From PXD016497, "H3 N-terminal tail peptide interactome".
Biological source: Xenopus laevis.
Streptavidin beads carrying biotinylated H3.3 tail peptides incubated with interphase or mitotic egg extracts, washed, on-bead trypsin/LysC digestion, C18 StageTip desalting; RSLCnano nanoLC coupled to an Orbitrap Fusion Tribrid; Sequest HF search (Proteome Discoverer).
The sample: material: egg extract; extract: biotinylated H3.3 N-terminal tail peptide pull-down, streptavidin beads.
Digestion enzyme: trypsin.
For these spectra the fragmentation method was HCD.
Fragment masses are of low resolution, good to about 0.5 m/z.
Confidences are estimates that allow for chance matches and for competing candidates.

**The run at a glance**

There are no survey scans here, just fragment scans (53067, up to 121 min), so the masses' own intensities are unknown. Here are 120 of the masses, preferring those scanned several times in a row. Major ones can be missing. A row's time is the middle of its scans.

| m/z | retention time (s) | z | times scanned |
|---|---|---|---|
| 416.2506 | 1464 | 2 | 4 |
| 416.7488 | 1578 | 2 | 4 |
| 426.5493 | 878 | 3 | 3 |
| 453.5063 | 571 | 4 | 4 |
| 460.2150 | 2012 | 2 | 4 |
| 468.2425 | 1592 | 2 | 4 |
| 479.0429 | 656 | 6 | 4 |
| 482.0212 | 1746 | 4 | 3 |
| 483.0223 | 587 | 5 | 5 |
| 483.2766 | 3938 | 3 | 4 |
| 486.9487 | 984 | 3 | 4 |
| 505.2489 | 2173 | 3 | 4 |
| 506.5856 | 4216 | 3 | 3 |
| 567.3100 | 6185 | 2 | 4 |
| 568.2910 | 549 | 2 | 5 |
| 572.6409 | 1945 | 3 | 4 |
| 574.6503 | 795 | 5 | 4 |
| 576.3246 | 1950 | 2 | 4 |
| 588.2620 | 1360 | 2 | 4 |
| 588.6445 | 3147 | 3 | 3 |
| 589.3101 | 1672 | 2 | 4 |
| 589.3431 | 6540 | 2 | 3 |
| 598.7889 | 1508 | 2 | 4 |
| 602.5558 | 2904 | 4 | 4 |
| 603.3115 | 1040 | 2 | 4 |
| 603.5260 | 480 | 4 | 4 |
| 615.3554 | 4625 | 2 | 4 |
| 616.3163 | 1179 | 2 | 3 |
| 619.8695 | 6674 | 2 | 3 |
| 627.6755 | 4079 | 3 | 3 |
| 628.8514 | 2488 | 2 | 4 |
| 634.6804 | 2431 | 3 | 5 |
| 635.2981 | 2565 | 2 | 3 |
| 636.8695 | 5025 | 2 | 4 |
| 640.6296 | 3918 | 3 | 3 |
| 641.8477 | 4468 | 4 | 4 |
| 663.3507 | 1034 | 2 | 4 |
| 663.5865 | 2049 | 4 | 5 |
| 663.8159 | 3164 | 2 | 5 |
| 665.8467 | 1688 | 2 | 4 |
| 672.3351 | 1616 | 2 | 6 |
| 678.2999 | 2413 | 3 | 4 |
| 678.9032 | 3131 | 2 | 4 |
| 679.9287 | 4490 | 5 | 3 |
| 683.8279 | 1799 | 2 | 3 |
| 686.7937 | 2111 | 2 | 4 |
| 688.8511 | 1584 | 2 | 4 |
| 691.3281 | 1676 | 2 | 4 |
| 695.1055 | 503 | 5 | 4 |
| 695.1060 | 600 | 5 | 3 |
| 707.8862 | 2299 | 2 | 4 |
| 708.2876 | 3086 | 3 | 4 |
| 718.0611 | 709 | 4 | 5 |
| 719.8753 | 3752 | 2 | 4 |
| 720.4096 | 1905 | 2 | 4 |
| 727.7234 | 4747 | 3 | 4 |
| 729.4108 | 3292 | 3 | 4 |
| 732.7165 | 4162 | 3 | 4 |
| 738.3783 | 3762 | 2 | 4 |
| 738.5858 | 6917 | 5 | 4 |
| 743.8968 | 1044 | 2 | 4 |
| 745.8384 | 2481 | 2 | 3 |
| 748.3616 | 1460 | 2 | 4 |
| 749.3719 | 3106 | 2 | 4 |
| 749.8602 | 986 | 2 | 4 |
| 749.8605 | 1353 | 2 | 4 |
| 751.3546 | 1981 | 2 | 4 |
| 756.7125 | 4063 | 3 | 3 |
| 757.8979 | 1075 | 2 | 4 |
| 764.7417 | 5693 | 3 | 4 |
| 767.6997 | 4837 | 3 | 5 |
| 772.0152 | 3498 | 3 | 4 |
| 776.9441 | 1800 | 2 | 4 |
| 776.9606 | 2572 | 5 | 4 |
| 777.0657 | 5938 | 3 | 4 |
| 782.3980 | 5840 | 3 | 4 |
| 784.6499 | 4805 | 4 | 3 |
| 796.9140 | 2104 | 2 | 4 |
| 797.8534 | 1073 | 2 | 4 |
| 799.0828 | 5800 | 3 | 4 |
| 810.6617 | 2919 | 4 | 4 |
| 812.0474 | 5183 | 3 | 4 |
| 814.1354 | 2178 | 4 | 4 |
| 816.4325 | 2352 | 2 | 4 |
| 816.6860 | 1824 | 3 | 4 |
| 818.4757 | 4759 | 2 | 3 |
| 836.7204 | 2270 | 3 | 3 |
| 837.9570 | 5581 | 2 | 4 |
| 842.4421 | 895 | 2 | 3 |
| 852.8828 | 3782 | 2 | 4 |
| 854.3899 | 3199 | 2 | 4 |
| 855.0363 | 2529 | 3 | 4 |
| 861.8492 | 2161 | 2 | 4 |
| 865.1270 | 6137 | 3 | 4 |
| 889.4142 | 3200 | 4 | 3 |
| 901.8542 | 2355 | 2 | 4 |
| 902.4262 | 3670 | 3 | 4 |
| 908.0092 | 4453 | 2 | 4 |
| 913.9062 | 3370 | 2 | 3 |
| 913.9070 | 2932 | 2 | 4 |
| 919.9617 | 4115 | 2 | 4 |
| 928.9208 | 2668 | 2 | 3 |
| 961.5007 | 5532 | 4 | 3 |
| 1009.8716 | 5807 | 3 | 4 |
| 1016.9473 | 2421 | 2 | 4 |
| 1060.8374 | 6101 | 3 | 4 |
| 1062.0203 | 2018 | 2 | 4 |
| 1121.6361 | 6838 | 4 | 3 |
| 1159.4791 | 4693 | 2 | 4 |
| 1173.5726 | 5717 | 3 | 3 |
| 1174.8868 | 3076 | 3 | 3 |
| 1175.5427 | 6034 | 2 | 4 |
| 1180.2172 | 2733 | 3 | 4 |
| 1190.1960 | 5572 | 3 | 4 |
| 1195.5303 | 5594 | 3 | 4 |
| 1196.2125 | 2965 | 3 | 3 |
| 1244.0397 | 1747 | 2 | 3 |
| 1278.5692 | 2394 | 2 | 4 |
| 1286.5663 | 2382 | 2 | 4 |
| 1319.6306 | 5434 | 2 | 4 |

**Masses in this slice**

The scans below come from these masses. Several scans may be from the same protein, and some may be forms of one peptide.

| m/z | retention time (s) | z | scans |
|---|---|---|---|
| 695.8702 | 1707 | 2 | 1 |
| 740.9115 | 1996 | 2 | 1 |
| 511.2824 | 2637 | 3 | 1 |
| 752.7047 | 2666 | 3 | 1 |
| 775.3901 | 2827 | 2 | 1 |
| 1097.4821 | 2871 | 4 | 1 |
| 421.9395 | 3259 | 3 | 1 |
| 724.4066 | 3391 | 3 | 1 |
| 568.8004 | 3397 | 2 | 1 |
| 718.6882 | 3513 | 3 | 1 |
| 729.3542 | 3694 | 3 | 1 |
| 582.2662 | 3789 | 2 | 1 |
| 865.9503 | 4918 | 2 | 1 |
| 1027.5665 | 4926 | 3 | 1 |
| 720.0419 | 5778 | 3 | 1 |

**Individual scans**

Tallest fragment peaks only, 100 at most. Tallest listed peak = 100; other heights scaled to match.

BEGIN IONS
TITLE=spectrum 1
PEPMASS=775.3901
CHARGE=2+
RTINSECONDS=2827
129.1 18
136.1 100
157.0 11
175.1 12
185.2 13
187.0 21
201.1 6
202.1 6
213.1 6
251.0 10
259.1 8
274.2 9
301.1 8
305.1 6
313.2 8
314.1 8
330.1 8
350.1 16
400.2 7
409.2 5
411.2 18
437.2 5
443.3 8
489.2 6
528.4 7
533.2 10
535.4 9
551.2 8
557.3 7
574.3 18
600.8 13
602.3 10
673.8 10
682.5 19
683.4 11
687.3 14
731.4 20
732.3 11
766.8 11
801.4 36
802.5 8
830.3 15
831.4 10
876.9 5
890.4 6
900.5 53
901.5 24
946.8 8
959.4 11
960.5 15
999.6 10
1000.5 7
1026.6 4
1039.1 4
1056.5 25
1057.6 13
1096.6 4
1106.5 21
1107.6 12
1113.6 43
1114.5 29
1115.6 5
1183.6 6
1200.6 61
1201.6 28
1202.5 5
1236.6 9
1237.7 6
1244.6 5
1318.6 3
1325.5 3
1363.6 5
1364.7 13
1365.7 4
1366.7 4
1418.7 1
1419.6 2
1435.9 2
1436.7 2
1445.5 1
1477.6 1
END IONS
Labelled peaks: Y immonium (136.1); y_1-H2O (157.0); y_1 (175.1); b_2 (187.0); y_2 (274.2); b_3 (350.1); a_4 (409.2); y_3 (411.2); b_4 (437.2); b_6-H2O (533.2); b_6 (551.2); y_4 (574.3); y_11^2 (600.8); y_12^2 (682.5); y_5 (687.3); b_8-H2O (731.4); b_8-H2O 13C (732.3); y_6 (801.4); y_6 13C (802.5); y_7 (900.5); y_7 13C (901.5); b_10-NH3 (959.4); y_8 (999.6); y_8 13C (1000.5); y_9 (1056.5); y_9 13C (1057.6); y_10-NH3 (1096.6); y_10 (1113.6); y_10 13C (1114.5); y_11-NH3 (1183.6); y_11 (1200.6); y_11 13C (1201.6); y_12 (1363.6)
Potential peptides:
#1 DAYSGGVVNLYHVR (confidence 0.99)

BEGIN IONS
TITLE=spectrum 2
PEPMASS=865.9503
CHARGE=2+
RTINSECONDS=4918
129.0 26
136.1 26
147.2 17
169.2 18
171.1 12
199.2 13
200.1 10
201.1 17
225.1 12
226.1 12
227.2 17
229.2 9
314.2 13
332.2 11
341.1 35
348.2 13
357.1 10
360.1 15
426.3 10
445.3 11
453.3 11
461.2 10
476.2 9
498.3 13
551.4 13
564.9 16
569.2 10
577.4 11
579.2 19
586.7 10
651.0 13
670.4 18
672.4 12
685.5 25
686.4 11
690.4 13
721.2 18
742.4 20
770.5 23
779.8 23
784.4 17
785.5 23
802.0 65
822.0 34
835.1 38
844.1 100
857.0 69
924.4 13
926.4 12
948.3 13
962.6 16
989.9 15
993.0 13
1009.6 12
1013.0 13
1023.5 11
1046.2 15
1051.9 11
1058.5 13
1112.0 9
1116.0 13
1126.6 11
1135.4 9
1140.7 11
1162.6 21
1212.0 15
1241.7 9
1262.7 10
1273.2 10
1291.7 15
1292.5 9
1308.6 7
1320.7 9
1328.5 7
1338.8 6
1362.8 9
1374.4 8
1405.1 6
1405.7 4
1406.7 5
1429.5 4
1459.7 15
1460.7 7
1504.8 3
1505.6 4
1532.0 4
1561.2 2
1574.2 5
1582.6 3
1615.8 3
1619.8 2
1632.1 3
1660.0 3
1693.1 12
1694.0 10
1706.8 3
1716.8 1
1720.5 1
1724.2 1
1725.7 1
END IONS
Labelled peaks: y_1-H2O (129.0); y_1 (147.2); b_2 (171.1); y_2-NH3 (201.1); y_3-H2O (314.2); y_3 (332.2); a_4 (341.1); y_4 (461.2); b_6-H2O (551.4); b_6 (569.2); prec-H2O^2 (857.0); y_8 (962.6); y_10 (1162.6); y_11 (1291.7); y_11 13C (1292.5); y_12 (1362.8); y_13 (1459.7); y_13 13C (1460.7)
Potential peptides:
#1 GLTPAEAELQFLENAK (confidence 0.99)

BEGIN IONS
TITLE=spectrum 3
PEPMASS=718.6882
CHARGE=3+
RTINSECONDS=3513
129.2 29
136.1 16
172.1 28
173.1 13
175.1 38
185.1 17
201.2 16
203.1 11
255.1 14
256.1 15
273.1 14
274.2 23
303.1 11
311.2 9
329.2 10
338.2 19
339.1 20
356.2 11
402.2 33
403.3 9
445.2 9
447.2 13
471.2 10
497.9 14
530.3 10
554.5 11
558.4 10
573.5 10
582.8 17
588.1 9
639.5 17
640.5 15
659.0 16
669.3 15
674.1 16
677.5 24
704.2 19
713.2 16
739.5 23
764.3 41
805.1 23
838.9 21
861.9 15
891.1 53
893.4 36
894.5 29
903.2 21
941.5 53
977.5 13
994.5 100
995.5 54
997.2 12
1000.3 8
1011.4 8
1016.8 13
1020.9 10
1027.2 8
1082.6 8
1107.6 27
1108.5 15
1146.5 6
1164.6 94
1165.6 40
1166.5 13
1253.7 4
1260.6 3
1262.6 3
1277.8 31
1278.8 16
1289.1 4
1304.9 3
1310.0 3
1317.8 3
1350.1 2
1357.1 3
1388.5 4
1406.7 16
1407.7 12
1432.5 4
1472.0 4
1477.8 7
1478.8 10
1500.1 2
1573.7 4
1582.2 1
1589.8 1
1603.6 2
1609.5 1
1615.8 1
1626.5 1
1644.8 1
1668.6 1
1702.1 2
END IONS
Labelled peaks: b_2 (172.1); y_1 (175.1); b_3-H2O (255.1); b_3-NH3 (256.1); b_3 (273.1); y_2 (303.1); b_7^2 or y_5^2 (339.1); b_4-H2O (356.2); y_3 (402.2); y_3 13C (403.3); y_7^2 (447.2); y_8^2 (497.9); y_4 (530.3); y_9^2 (554.5); y_10^2 (582.8); y_11^2 (639.5); y_5 (677.5); y_12^2 (704.2); y_13^2 or b_15^2 (739.5); y_6 (764.3); y_14^2 (805.1); y_16^2 (891.1); y_7 (893.4); y_17^2 (941.5); y_8-NH3 (977.5); y_8 (994.5); y_8 13C (995.5); y_19-H2O^2 (1011.4); y_19^2 (1020.9); y_9 (1107.6); y_9 13C (1108.5); y_10-H2O (1146.5); y_10 (1164.6); y_10 13C (1165.6); y_11-NH3 (1260.6); y_11 (1277.8); y_11 13C (1278.8); y_12 (1406.7); y_12 13C (1407.7); y_13 (1477.8)
Potential peptides:
#1 NGTTGDMAELGITESFQVKR (confidence 0.99)

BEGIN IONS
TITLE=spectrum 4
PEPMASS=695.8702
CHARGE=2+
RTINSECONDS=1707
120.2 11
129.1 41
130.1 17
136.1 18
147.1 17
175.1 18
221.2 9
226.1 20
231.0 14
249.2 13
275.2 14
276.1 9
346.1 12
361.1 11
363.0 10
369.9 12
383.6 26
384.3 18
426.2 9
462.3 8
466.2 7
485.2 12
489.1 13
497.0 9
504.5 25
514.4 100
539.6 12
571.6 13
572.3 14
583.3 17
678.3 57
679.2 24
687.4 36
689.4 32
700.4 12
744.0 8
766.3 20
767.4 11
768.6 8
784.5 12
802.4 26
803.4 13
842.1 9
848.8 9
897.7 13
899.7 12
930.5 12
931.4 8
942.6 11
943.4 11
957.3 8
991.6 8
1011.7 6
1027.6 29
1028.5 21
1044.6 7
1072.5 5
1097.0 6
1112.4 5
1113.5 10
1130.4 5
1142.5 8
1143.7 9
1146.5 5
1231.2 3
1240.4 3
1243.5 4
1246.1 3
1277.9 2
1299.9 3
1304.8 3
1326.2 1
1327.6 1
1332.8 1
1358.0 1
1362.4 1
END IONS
Labelled peaks: y_1 (175.1); a_2 (221.2); b_2-H2O (231.0); b_2 (249.2); b_3-H2O (346.1); y_3 (361.1); y_8^2 (466.2); y_4 (489.1); y_9^2 (514.4); y_6 (689.4); y_7 (802.4); y_7 13C (803.4); y_8 (930.5); y_8 13C (931.4); y_9 (1027.6); y_9 13C (1028.5); y_10 (1142.5); y_11 (1243.5)
Potential peptides:
#1 FTDPQISLKGER (confidence 0.99)

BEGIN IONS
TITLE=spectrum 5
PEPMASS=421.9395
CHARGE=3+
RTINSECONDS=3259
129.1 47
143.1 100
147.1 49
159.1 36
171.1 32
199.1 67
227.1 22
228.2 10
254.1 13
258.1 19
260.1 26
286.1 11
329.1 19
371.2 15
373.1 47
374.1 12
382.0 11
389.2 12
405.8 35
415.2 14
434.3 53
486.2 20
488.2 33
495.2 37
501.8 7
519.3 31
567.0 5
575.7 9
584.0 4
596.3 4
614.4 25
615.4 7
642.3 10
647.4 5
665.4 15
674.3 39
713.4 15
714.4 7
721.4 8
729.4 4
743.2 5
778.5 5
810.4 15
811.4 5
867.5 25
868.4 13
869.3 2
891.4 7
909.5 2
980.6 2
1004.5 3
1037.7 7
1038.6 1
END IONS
Labelled peaks: y_1-H2O (129.1); y_1 (147.1); a_2 (199.1); b_2 (227.1); y_2-H2O (258.1); y_3 (373.1); y_3 13C (374.1); y_7^2 (405.8); y_8^2 (434.3); y_4 (486.2); b_10^2 (495.2); y_10^2 (519.3); y_11-H2O^2 (567.0); y_11^2 (575.7); y_5-H2O (596.3); y_5 (614.4); y_5 13C (615.4); y_6 (713.4); y_6 13C (714.4); b_8 (778.5); y_7 (810.4); y_7 13C (811.4); y_8 (867.5); y_8 13C (868.4); b_9 (891.4); y_9 (980.6); y_10 (1037.7); y_10 13C (1038.6)
Potential peptides:
#1 LLGLGPVKLPEK (confidence 0.99)

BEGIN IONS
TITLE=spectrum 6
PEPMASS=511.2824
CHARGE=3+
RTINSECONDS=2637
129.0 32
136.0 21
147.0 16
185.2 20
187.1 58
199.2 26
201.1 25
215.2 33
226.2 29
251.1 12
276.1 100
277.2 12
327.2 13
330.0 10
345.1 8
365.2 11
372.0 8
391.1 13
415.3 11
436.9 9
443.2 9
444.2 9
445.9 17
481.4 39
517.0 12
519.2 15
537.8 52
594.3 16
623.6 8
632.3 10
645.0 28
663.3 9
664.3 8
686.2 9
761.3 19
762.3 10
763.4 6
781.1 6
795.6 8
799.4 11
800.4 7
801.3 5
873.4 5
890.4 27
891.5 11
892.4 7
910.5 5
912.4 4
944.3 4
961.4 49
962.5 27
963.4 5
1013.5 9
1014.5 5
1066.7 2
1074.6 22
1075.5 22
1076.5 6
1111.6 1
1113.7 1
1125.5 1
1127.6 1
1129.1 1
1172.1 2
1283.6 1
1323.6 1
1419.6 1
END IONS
Labelled peaks: y_2 (276.1); b_4-H2O (327.2); b_4 (345.1); y_3 (391.1); y_7^2 (445.9); y_8^2 (481.4); y_4 (519.2); y_9^2 (537.8); y_10^2 (594.3); y_5 (632.3); y_11^2 (645.0); y_6 (761.3); y_6 13C (762.3); y_7-NH3 (873.4); y_7 (890.4); y_7 13C (891.5); y_8-NH3 (944.3); y_8 (961.4); y_8 13C (962.5); b_10 (1013.5); b_10 13C (1014.5); y_9 (1074.6)
Potential peptides:
#1 GSVTIIAEEIKDTR (confidence 0.99)

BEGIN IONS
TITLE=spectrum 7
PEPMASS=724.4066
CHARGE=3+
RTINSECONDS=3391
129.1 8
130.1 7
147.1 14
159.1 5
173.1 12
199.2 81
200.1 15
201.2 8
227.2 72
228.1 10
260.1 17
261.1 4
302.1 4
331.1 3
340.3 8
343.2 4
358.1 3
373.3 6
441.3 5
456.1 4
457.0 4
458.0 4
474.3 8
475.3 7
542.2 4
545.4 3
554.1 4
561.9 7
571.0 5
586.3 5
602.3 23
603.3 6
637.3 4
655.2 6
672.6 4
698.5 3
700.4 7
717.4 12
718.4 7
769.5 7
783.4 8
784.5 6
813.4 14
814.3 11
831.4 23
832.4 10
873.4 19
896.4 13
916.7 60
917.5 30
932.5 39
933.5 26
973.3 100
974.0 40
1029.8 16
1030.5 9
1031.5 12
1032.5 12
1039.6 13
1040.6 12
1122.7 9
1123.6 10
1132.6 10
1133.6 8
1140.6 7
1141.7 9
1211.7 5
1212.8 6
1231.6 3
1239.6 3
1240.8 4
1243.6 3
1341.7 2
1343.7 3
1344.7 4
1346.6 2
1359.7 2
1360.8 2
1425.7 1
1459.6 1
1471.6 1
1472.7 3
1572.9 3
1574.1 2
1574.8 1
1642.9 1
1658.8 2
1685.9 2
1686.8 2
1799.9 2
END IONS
Labelled peaks: y_1-H2O (129.1); y_1 (147.1); a_2 (199.2); b_2 (227.2); y_2 (260.1); b_3 (340.3); y_3 (373.3); y_4 (474.3); y_5 (545.4); b_12-H2O^2 (561.9); b_12^2 (571.0); y_6 (602.3); y_6 13C (603.3); y_7-NH3 (700.4); y_7 (717.4); y_7 13C (718.4); y_8 (831.4); y_8 13C (832.4); y_18^2 (873.4); y_19^2 (916.7); y_9 (932.5); y_9 13C (933.5); y_20^2 (973.3); y_21^2 (1029.8); y_10 (1031.5); b_11 (1039.6); b_12-H2O (1122.7); b_12-NH3 (1123.6); y_11 (1132.6); y_11 13C (1133.6); b_12 (1140.6); y_12 (1231.6); b_13 (1239.6); y_14 (1359.7); y_14 13C (1360.8)
Potential peptides:
#1 ILLSGGRDGAVTVTNDGATILK (confidence 0.99)

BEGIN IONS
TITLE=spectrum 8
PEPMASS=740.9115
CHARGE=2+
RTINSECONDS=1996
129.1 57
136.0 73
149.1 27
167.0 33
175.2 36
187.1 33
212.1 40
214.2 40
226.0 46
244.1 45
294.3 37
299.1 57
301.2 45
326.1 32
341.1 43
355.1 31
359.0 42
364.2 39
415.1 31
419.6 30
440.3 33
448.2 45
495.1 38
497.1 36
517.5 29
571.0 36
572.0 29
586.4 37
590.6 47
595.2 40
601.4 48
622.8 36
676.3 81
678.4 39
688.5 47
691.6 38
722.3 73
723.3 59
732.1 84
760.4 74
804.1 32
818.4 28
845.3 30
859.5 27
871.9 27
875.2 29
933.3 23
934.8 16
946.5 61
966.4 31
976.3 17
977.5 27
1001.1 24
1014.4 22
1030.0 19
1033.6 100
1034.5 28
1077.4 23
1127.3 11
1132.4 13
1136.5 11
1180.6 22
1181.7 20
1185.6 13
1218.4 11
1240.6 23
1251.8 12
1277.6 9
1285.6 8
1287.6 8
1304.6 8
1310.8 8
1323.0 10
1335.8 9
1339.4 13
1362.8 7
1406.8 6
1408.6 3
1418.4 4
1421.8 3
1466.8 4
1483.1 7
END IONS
Labelled peaks: y_1-H2O (129.1); b_3-H2O (212.1); b_4 (301.2); b_5 (448.2); y_4 or y_10^2 (517.5); prec-H2O^2 (732.1); y_7 (760.4); y_8 (859.5); y_9 (946.5); y_10 (1033.6); y_10 13C (1034.5); b_12 (1077.4); y_11 (1180.6); y_11 13C (1181.7); y_12 (1251.8); y_13-H2O (1304.6)
Potential peptides:
#1 ASAAFSSVGSVITRK (confidence 0.99)

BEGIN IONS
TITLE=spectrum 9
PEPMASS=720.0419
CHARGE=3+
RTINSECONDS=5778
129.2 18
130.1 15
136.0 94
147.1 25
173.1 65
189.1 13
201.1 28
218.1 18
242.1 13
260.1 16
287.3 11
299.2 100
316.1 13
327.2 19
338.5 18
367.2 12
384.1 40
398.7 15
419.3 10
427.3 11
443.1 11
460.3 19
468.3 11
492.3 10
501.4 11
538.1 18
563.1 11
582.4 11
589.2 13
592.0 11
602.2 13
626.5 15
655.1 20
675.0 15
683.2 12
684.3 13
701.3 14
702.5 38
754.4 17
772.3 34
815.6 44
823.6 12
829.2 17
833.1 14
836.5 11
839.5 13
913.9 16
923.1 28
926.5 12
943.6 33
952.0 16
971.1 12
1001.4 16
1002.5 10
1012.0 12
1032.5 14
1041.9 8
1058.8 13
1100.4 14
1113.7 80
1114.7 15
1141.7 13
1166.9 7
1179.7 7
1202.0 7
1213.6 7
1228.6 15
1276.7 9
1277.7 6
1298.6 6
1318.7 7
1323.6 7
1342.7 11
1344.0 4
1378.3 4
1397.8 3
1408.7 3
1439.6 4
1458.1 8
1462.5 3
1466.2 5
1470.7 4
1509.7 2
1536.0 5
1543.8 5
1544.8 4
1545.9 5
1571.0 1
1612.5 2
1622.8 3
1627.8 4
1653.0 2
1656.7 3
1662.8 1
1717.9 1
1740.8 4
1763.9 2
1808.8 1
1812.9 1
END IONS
Labelled peaks: y_1-H2O (129.2); Y immonium (136.0); y_1 (147.1); a_2 (173.1); b_2 (201.1); y_2 (218.1); y_8^2 (501.4); b_7-H2O (684.3); b_7 (702.5); y_13^2 (772.3); y_14^2 (829.2); b_15^2 (833.1); y_16^2 (923.1); y_8 (1001.4); y_8 13C (1002.5); y_9 (1100.4); y_10 (1228.6); y_11-H2O (1323.6); y_12-NH3 (1439.6); y_13 (1543.8); y_13 13C (1544.8); y_14 (1656.7)
Potential peptides:
#1 SLLGMLSDLQVYKESFEAK (confidence 0.99)

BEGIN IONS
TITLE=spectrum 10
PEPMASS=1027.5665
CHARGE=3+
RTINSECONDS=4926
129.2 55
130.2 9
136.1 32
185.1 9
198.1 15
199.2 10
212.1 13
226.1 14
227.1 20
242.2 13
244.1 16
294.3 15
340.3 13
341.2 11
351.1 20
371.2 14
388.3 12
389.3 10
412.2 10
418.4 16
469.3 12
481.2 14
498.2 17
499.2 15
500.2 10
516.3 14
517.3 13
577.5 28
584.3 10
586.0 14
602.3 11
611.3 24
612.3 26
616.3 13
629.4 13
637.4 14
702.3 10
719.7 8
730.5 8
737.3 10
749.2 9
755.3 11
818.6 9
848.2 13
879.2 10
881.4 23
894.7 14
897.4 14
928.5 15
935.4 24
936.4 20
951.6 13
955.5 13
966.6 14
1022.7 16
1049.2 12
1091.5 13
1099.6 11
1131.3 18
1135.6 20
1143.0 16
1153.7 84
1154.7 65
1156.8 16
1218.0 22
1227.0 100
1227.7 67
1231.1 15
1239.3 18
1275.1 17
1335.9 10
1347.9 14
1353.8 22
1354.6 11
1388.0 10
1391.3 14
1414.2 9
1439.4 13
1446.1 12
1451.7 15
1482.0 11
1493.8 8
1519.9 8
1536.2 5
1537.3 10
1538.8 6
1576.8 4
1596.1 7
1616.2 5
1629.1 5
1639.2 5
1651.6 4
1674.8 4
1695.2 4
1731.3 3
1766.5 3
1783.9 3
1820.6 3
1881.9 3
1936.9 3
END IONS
Labelled peaks: y_1-H2O (129.2); b_2-H2O (212.1); y_2-H2O (242.2); y_3-H2O or b_4-NH3 (371.2); b_4 (388.3); b_5-H2O (498.2); b_5 (516.3); y_10^2 (577.5); b_6-H2O (611.3); b_6-NH3 (612.3); y_5 (616.3); b_6 (629.4); y_6 (730.5); y_8 (928.5); y_27^3 (951.6); b_10 (955.5); y_21^2 (1143.0); y_10 (1153.7); y_10 13C (1154.7); y_23^2 (1227.0); y_12-H2O (1335.9); y_12 (1353.8); y_12 13C (1354.6); y_13 (1482.0)
Potential peptides:
#1 QTASQIPAASLTESTLQTVPQVVNVKELK (confidence 0.99)

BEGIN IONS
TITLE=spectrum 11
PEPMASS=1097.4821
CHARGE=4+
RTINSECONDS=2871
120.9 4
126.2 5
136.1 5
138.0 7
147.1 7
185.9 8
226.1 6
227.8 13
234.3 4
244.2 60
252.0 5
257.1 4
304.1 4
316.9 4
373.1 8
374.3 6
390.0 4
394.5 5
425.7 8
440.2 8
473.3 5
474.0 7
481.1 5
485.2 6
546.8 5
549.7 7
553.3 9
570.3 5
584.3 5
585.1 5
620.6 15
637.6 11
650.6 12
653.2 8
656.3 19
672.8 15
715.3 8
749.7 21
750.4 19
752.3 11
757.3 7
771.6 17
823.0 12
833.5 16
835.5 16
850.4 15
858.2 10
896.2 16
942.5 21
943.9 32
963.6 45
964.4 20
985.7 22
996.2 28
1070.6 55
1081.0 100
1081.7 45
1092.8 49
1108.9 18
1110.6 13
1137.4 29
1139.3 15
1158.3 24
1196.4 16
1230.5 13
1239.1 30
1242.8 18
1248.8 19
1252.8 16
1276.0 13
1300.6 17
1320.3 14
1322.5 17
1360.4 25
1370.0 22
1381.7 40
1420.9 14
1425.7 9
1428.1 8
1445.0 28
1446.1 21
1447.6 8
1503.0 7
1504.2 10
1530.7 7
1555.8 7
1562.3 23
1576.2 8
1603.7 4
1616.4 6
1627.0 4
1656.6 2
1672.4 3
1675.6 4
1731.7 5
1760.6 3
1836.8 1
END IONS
Labelled peaks: no assignments
Potential peptides: no reliable match

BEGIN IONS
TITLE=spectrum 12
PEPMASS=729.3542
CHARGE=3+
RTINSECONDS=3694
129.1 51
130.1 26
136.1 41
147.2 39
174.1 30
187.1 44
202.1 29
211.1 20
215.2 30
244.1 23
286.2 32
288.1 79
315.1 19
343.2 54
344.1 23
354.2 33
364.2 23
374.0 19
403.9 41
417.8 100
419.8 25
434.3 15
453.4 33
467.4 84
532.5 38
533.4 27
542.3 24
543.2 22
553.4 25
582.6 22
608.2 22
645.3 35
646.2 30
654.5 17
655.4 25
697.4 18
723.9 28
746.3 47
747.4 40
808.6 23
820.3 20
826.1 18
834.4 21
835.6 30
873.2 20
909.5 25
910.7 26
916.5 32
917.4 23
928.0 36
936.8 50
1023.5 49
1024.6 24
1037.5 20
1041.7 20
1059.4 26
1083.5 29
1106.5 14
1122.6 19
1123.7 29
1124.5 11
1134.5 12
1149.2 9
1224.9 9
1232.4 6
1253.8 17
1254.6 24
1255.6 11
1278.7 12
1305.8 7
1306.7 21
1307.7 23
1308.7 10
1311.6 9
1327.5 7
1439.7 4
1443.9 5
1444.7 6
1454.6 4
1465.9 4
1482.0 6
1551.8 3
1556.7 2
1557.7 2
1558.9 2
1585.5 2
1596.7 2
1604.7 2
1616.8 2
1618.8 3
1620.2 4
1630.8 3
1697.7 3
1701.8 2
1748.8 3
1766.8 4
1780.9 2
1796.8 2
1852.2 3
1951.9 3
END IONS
Labelled peaks: a_2 (174.1); b_2 (202.1); b_4^2 (215.2); y_2 (288.1); b_3 (315.1); y_9^2 (532.5); b_11-H2O^2 (553.4); y_5 (645.3); b_13-H2O^2 (655.4); y_6 (746.3); y_8 (916.5); y_8 13C (917.4); y_17^2 (936.8); y_12 (1306.7); b_13 (1327.5); b_17-NH3 (1766.8)
Potential peptides:
#1 NSLNEANHGGEFGITLEDLR (confidence 0.99)

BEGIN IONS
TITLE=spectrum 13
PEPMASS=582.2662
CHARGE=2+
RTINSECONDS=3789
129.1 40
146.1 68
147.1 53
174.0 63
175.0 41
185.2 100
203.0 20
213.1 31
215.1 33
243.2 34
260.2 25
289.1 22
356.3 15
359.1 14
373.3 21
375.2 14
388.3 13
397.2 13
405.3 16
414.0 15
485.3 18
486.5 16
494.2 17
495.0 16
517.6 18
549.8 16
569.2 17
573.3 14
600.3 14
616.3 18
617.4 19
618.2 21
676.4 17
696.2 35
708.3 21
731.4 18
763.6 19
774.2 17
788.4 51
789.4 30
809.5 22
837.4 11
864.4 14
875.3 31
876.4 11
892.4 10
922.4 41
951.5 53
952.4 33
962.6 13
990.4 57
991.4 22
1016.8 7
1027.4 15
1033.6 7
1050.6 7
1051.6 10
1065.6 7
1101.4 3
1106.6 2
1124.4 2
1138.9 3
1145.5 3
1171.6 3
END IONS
Labelled peaks: y_1-H2O (129.1); a_1 (146.1); b_1 (174.0); y_2-NH3 (243.2); y_2 (260.2); b_2 (289.1); y_3-NH3 (356.3); b_3-NH3 (359.1); y_3 (373.3); prec-H2O^2 (573.3); y_5 (616.3); y_6 (731.4); b_7-NH3 (774.2); y_7 (788.4); y_7 13C (789.4); y_8 (875.3); y_8 13C (876.4); y_9 (990.4); y_9 13C (991.4)
Potential peptides:
#1 [Acetyl]-MDSGDQDLLK (confidence 0.99)

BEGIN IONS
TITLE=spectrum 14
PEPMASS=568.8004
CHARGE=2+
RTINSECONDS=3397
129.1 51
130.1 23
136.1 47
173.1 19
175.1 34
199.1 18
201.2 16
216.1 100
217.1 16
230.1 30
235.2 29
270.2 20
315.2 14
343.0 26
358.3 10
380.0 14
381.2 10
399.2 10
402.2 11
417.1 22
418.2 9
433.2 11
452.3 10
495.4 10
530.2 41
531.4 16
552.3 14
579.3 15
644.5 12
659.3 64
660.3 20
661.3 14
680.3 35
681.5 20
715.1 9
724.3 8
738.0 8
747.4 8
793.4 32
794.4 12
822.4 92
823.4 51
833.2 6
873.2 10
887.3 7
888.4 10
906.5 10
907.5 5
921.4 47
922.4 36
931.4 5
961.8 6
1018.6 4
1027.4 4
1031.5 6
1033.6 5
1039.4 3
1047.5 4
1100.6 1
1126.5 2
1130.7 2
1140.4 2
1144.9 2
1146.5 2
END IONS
Labelled peaks: Y immonium (136.1); y_1 (175.1); b_2-NH3 (199.1); b_2 (216.1); b_3 (315.2); y_3-H2O (399.2); y_3 (417.1); y_7-H2O^2 (452.3); y_4 (530.2); y_4 13C (531.4); y_5 (659.3); y_5 13C (660.3); y_6 (822.4); y_6 13C (823.4); y_7 (921.4); y_8-NH3 (1018.6)
Potential peptides:
#1 TNVYELLER (confidence 0.99)

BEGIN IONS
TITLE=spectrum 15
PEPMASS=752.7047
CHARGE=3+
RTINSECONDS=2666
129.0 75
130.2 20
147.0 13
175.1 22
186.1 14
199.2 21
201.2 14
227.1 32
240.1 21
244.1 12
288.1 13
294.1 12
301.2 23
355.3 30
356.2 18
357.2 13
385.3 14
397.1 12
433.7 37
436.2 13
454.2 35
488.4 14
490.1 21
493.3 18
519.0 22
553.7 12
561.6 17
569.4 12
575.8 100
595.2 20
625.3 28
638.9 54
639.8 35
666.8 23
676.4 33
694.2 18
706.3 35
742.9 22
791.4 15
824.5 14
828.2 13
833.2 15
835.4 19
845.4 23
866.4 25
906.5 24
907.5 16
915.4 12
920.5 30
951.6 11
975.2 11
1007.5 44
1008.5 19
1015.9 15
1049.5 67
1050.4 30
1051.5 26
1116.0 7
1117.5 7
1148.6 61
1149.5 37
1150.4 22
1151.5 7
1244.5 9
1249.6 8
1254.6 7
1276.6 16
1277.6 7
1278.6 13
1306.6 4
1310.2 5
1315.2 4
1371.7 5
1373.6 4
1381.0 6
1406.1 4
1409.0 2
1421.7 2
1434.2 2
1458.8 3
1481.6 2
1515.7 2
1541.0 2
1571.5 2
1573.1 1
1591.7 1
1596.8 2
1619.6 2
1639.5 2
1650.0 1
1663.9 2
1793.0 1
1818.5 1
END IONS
Labelled peaks: y_1-H2O (129.0); y_1 (147.0); y_2 (294.1); b_8^2 (433.7); y_9^2 (454.2); y_4 (493.3); b_10^2 (519.0); y_11^2 (553.7); b_11^2 (575.8); b_5 (595.2); b_12^2 (625.3); b_13-H2O^2 (666.8); b_6 (694.2); y_7 (706.3); b_17^2 (833.2); y_8 (835.4); b_8 (866.4); y_9 (906.5); y_9 13C (907.5); y_10 (1007.5); y_10 13C (1008.5); b_12 (1249.6); y_14-NH3 (1373.6); b_14 (1421.7)
Potential peptides:
#1 DADRHVGDLGNVTAEGGVAQFK (confidence 0.99)

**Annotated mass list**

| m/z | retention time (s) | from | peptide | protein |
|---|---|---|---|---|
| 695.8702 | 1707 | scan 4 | FTDPQISLKGER | sod1-a |
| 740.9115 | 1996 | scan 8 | ASAAFSSVGSVITRK | Tumor protein D52 (A0A974HER5) |
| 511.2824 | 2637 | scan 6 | GSVTIIAEEIKDTR | cpne1.L |
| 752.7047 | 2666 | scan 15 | DADRHVGDLGNVTAEGGVAQFK | sod1-a |
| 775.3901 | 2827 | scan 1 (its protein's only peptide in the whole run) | DAYSGGVVNLYHVR | psmb5.L (rests on one peptide) |
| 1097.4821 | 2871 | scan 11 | no label | - |
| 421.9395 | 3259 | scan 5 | LLGLGPVKLPEK | cpne1.L |
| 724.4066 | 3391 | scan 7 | ILLSGGRDGAVTVTNDGATILK | cct2.S |
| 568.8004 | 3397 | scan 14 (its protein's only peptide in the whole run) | TNVYELLER | trmt12.L (rests on one peptide) |
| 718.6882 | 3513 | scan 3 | NGTTGDMAELGITESFQVKR | cct2.S |
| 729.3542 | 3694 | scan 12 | NSLNEANHGGEFGITLEDLR | atp2b1.L |
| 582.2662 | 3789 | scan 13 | [Acetyl]-MDSGDQDLLK | a variant or close relative of Tumor protein D52 (A0A974HER5) |
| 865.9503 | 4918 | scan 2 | GLTPAEAELQFLENAK | epb41l2.L |
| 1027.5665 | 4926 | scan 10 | QTASQIPAASLTESTLQTVPQVVNVKELK | nup214.L |
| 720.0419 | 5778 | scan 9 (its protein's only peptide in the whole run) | SLLGMLSDLQVYKESFEAK | cul4a.S (rests on one peptide) |

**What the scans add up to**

- Scans 3 and 7: 2 peptides of T-complex protein 1 subunit beta (cct2.S, Q8AVB7). These scans cover residues 51-72 and 482-501 of its 535 residues.
- Scans 4 and 15: 2 peptides of Superoxide dismutase [Cu-Zn] A (sod1-a, P13926). These scans cover residues 75-108 of its 151 residues.
- Scans 5 and 6: 2 peptides of Copine-3 (cpne1.L, A0A8J0TRS1). These scans cover residues 125-138 and 520-531 of its 534 residues.
- Scans 8 and 13: 2 peptides of Tumor protein D52 (XELAEV_18033823mg, A0A974HER5) or of its close relatives.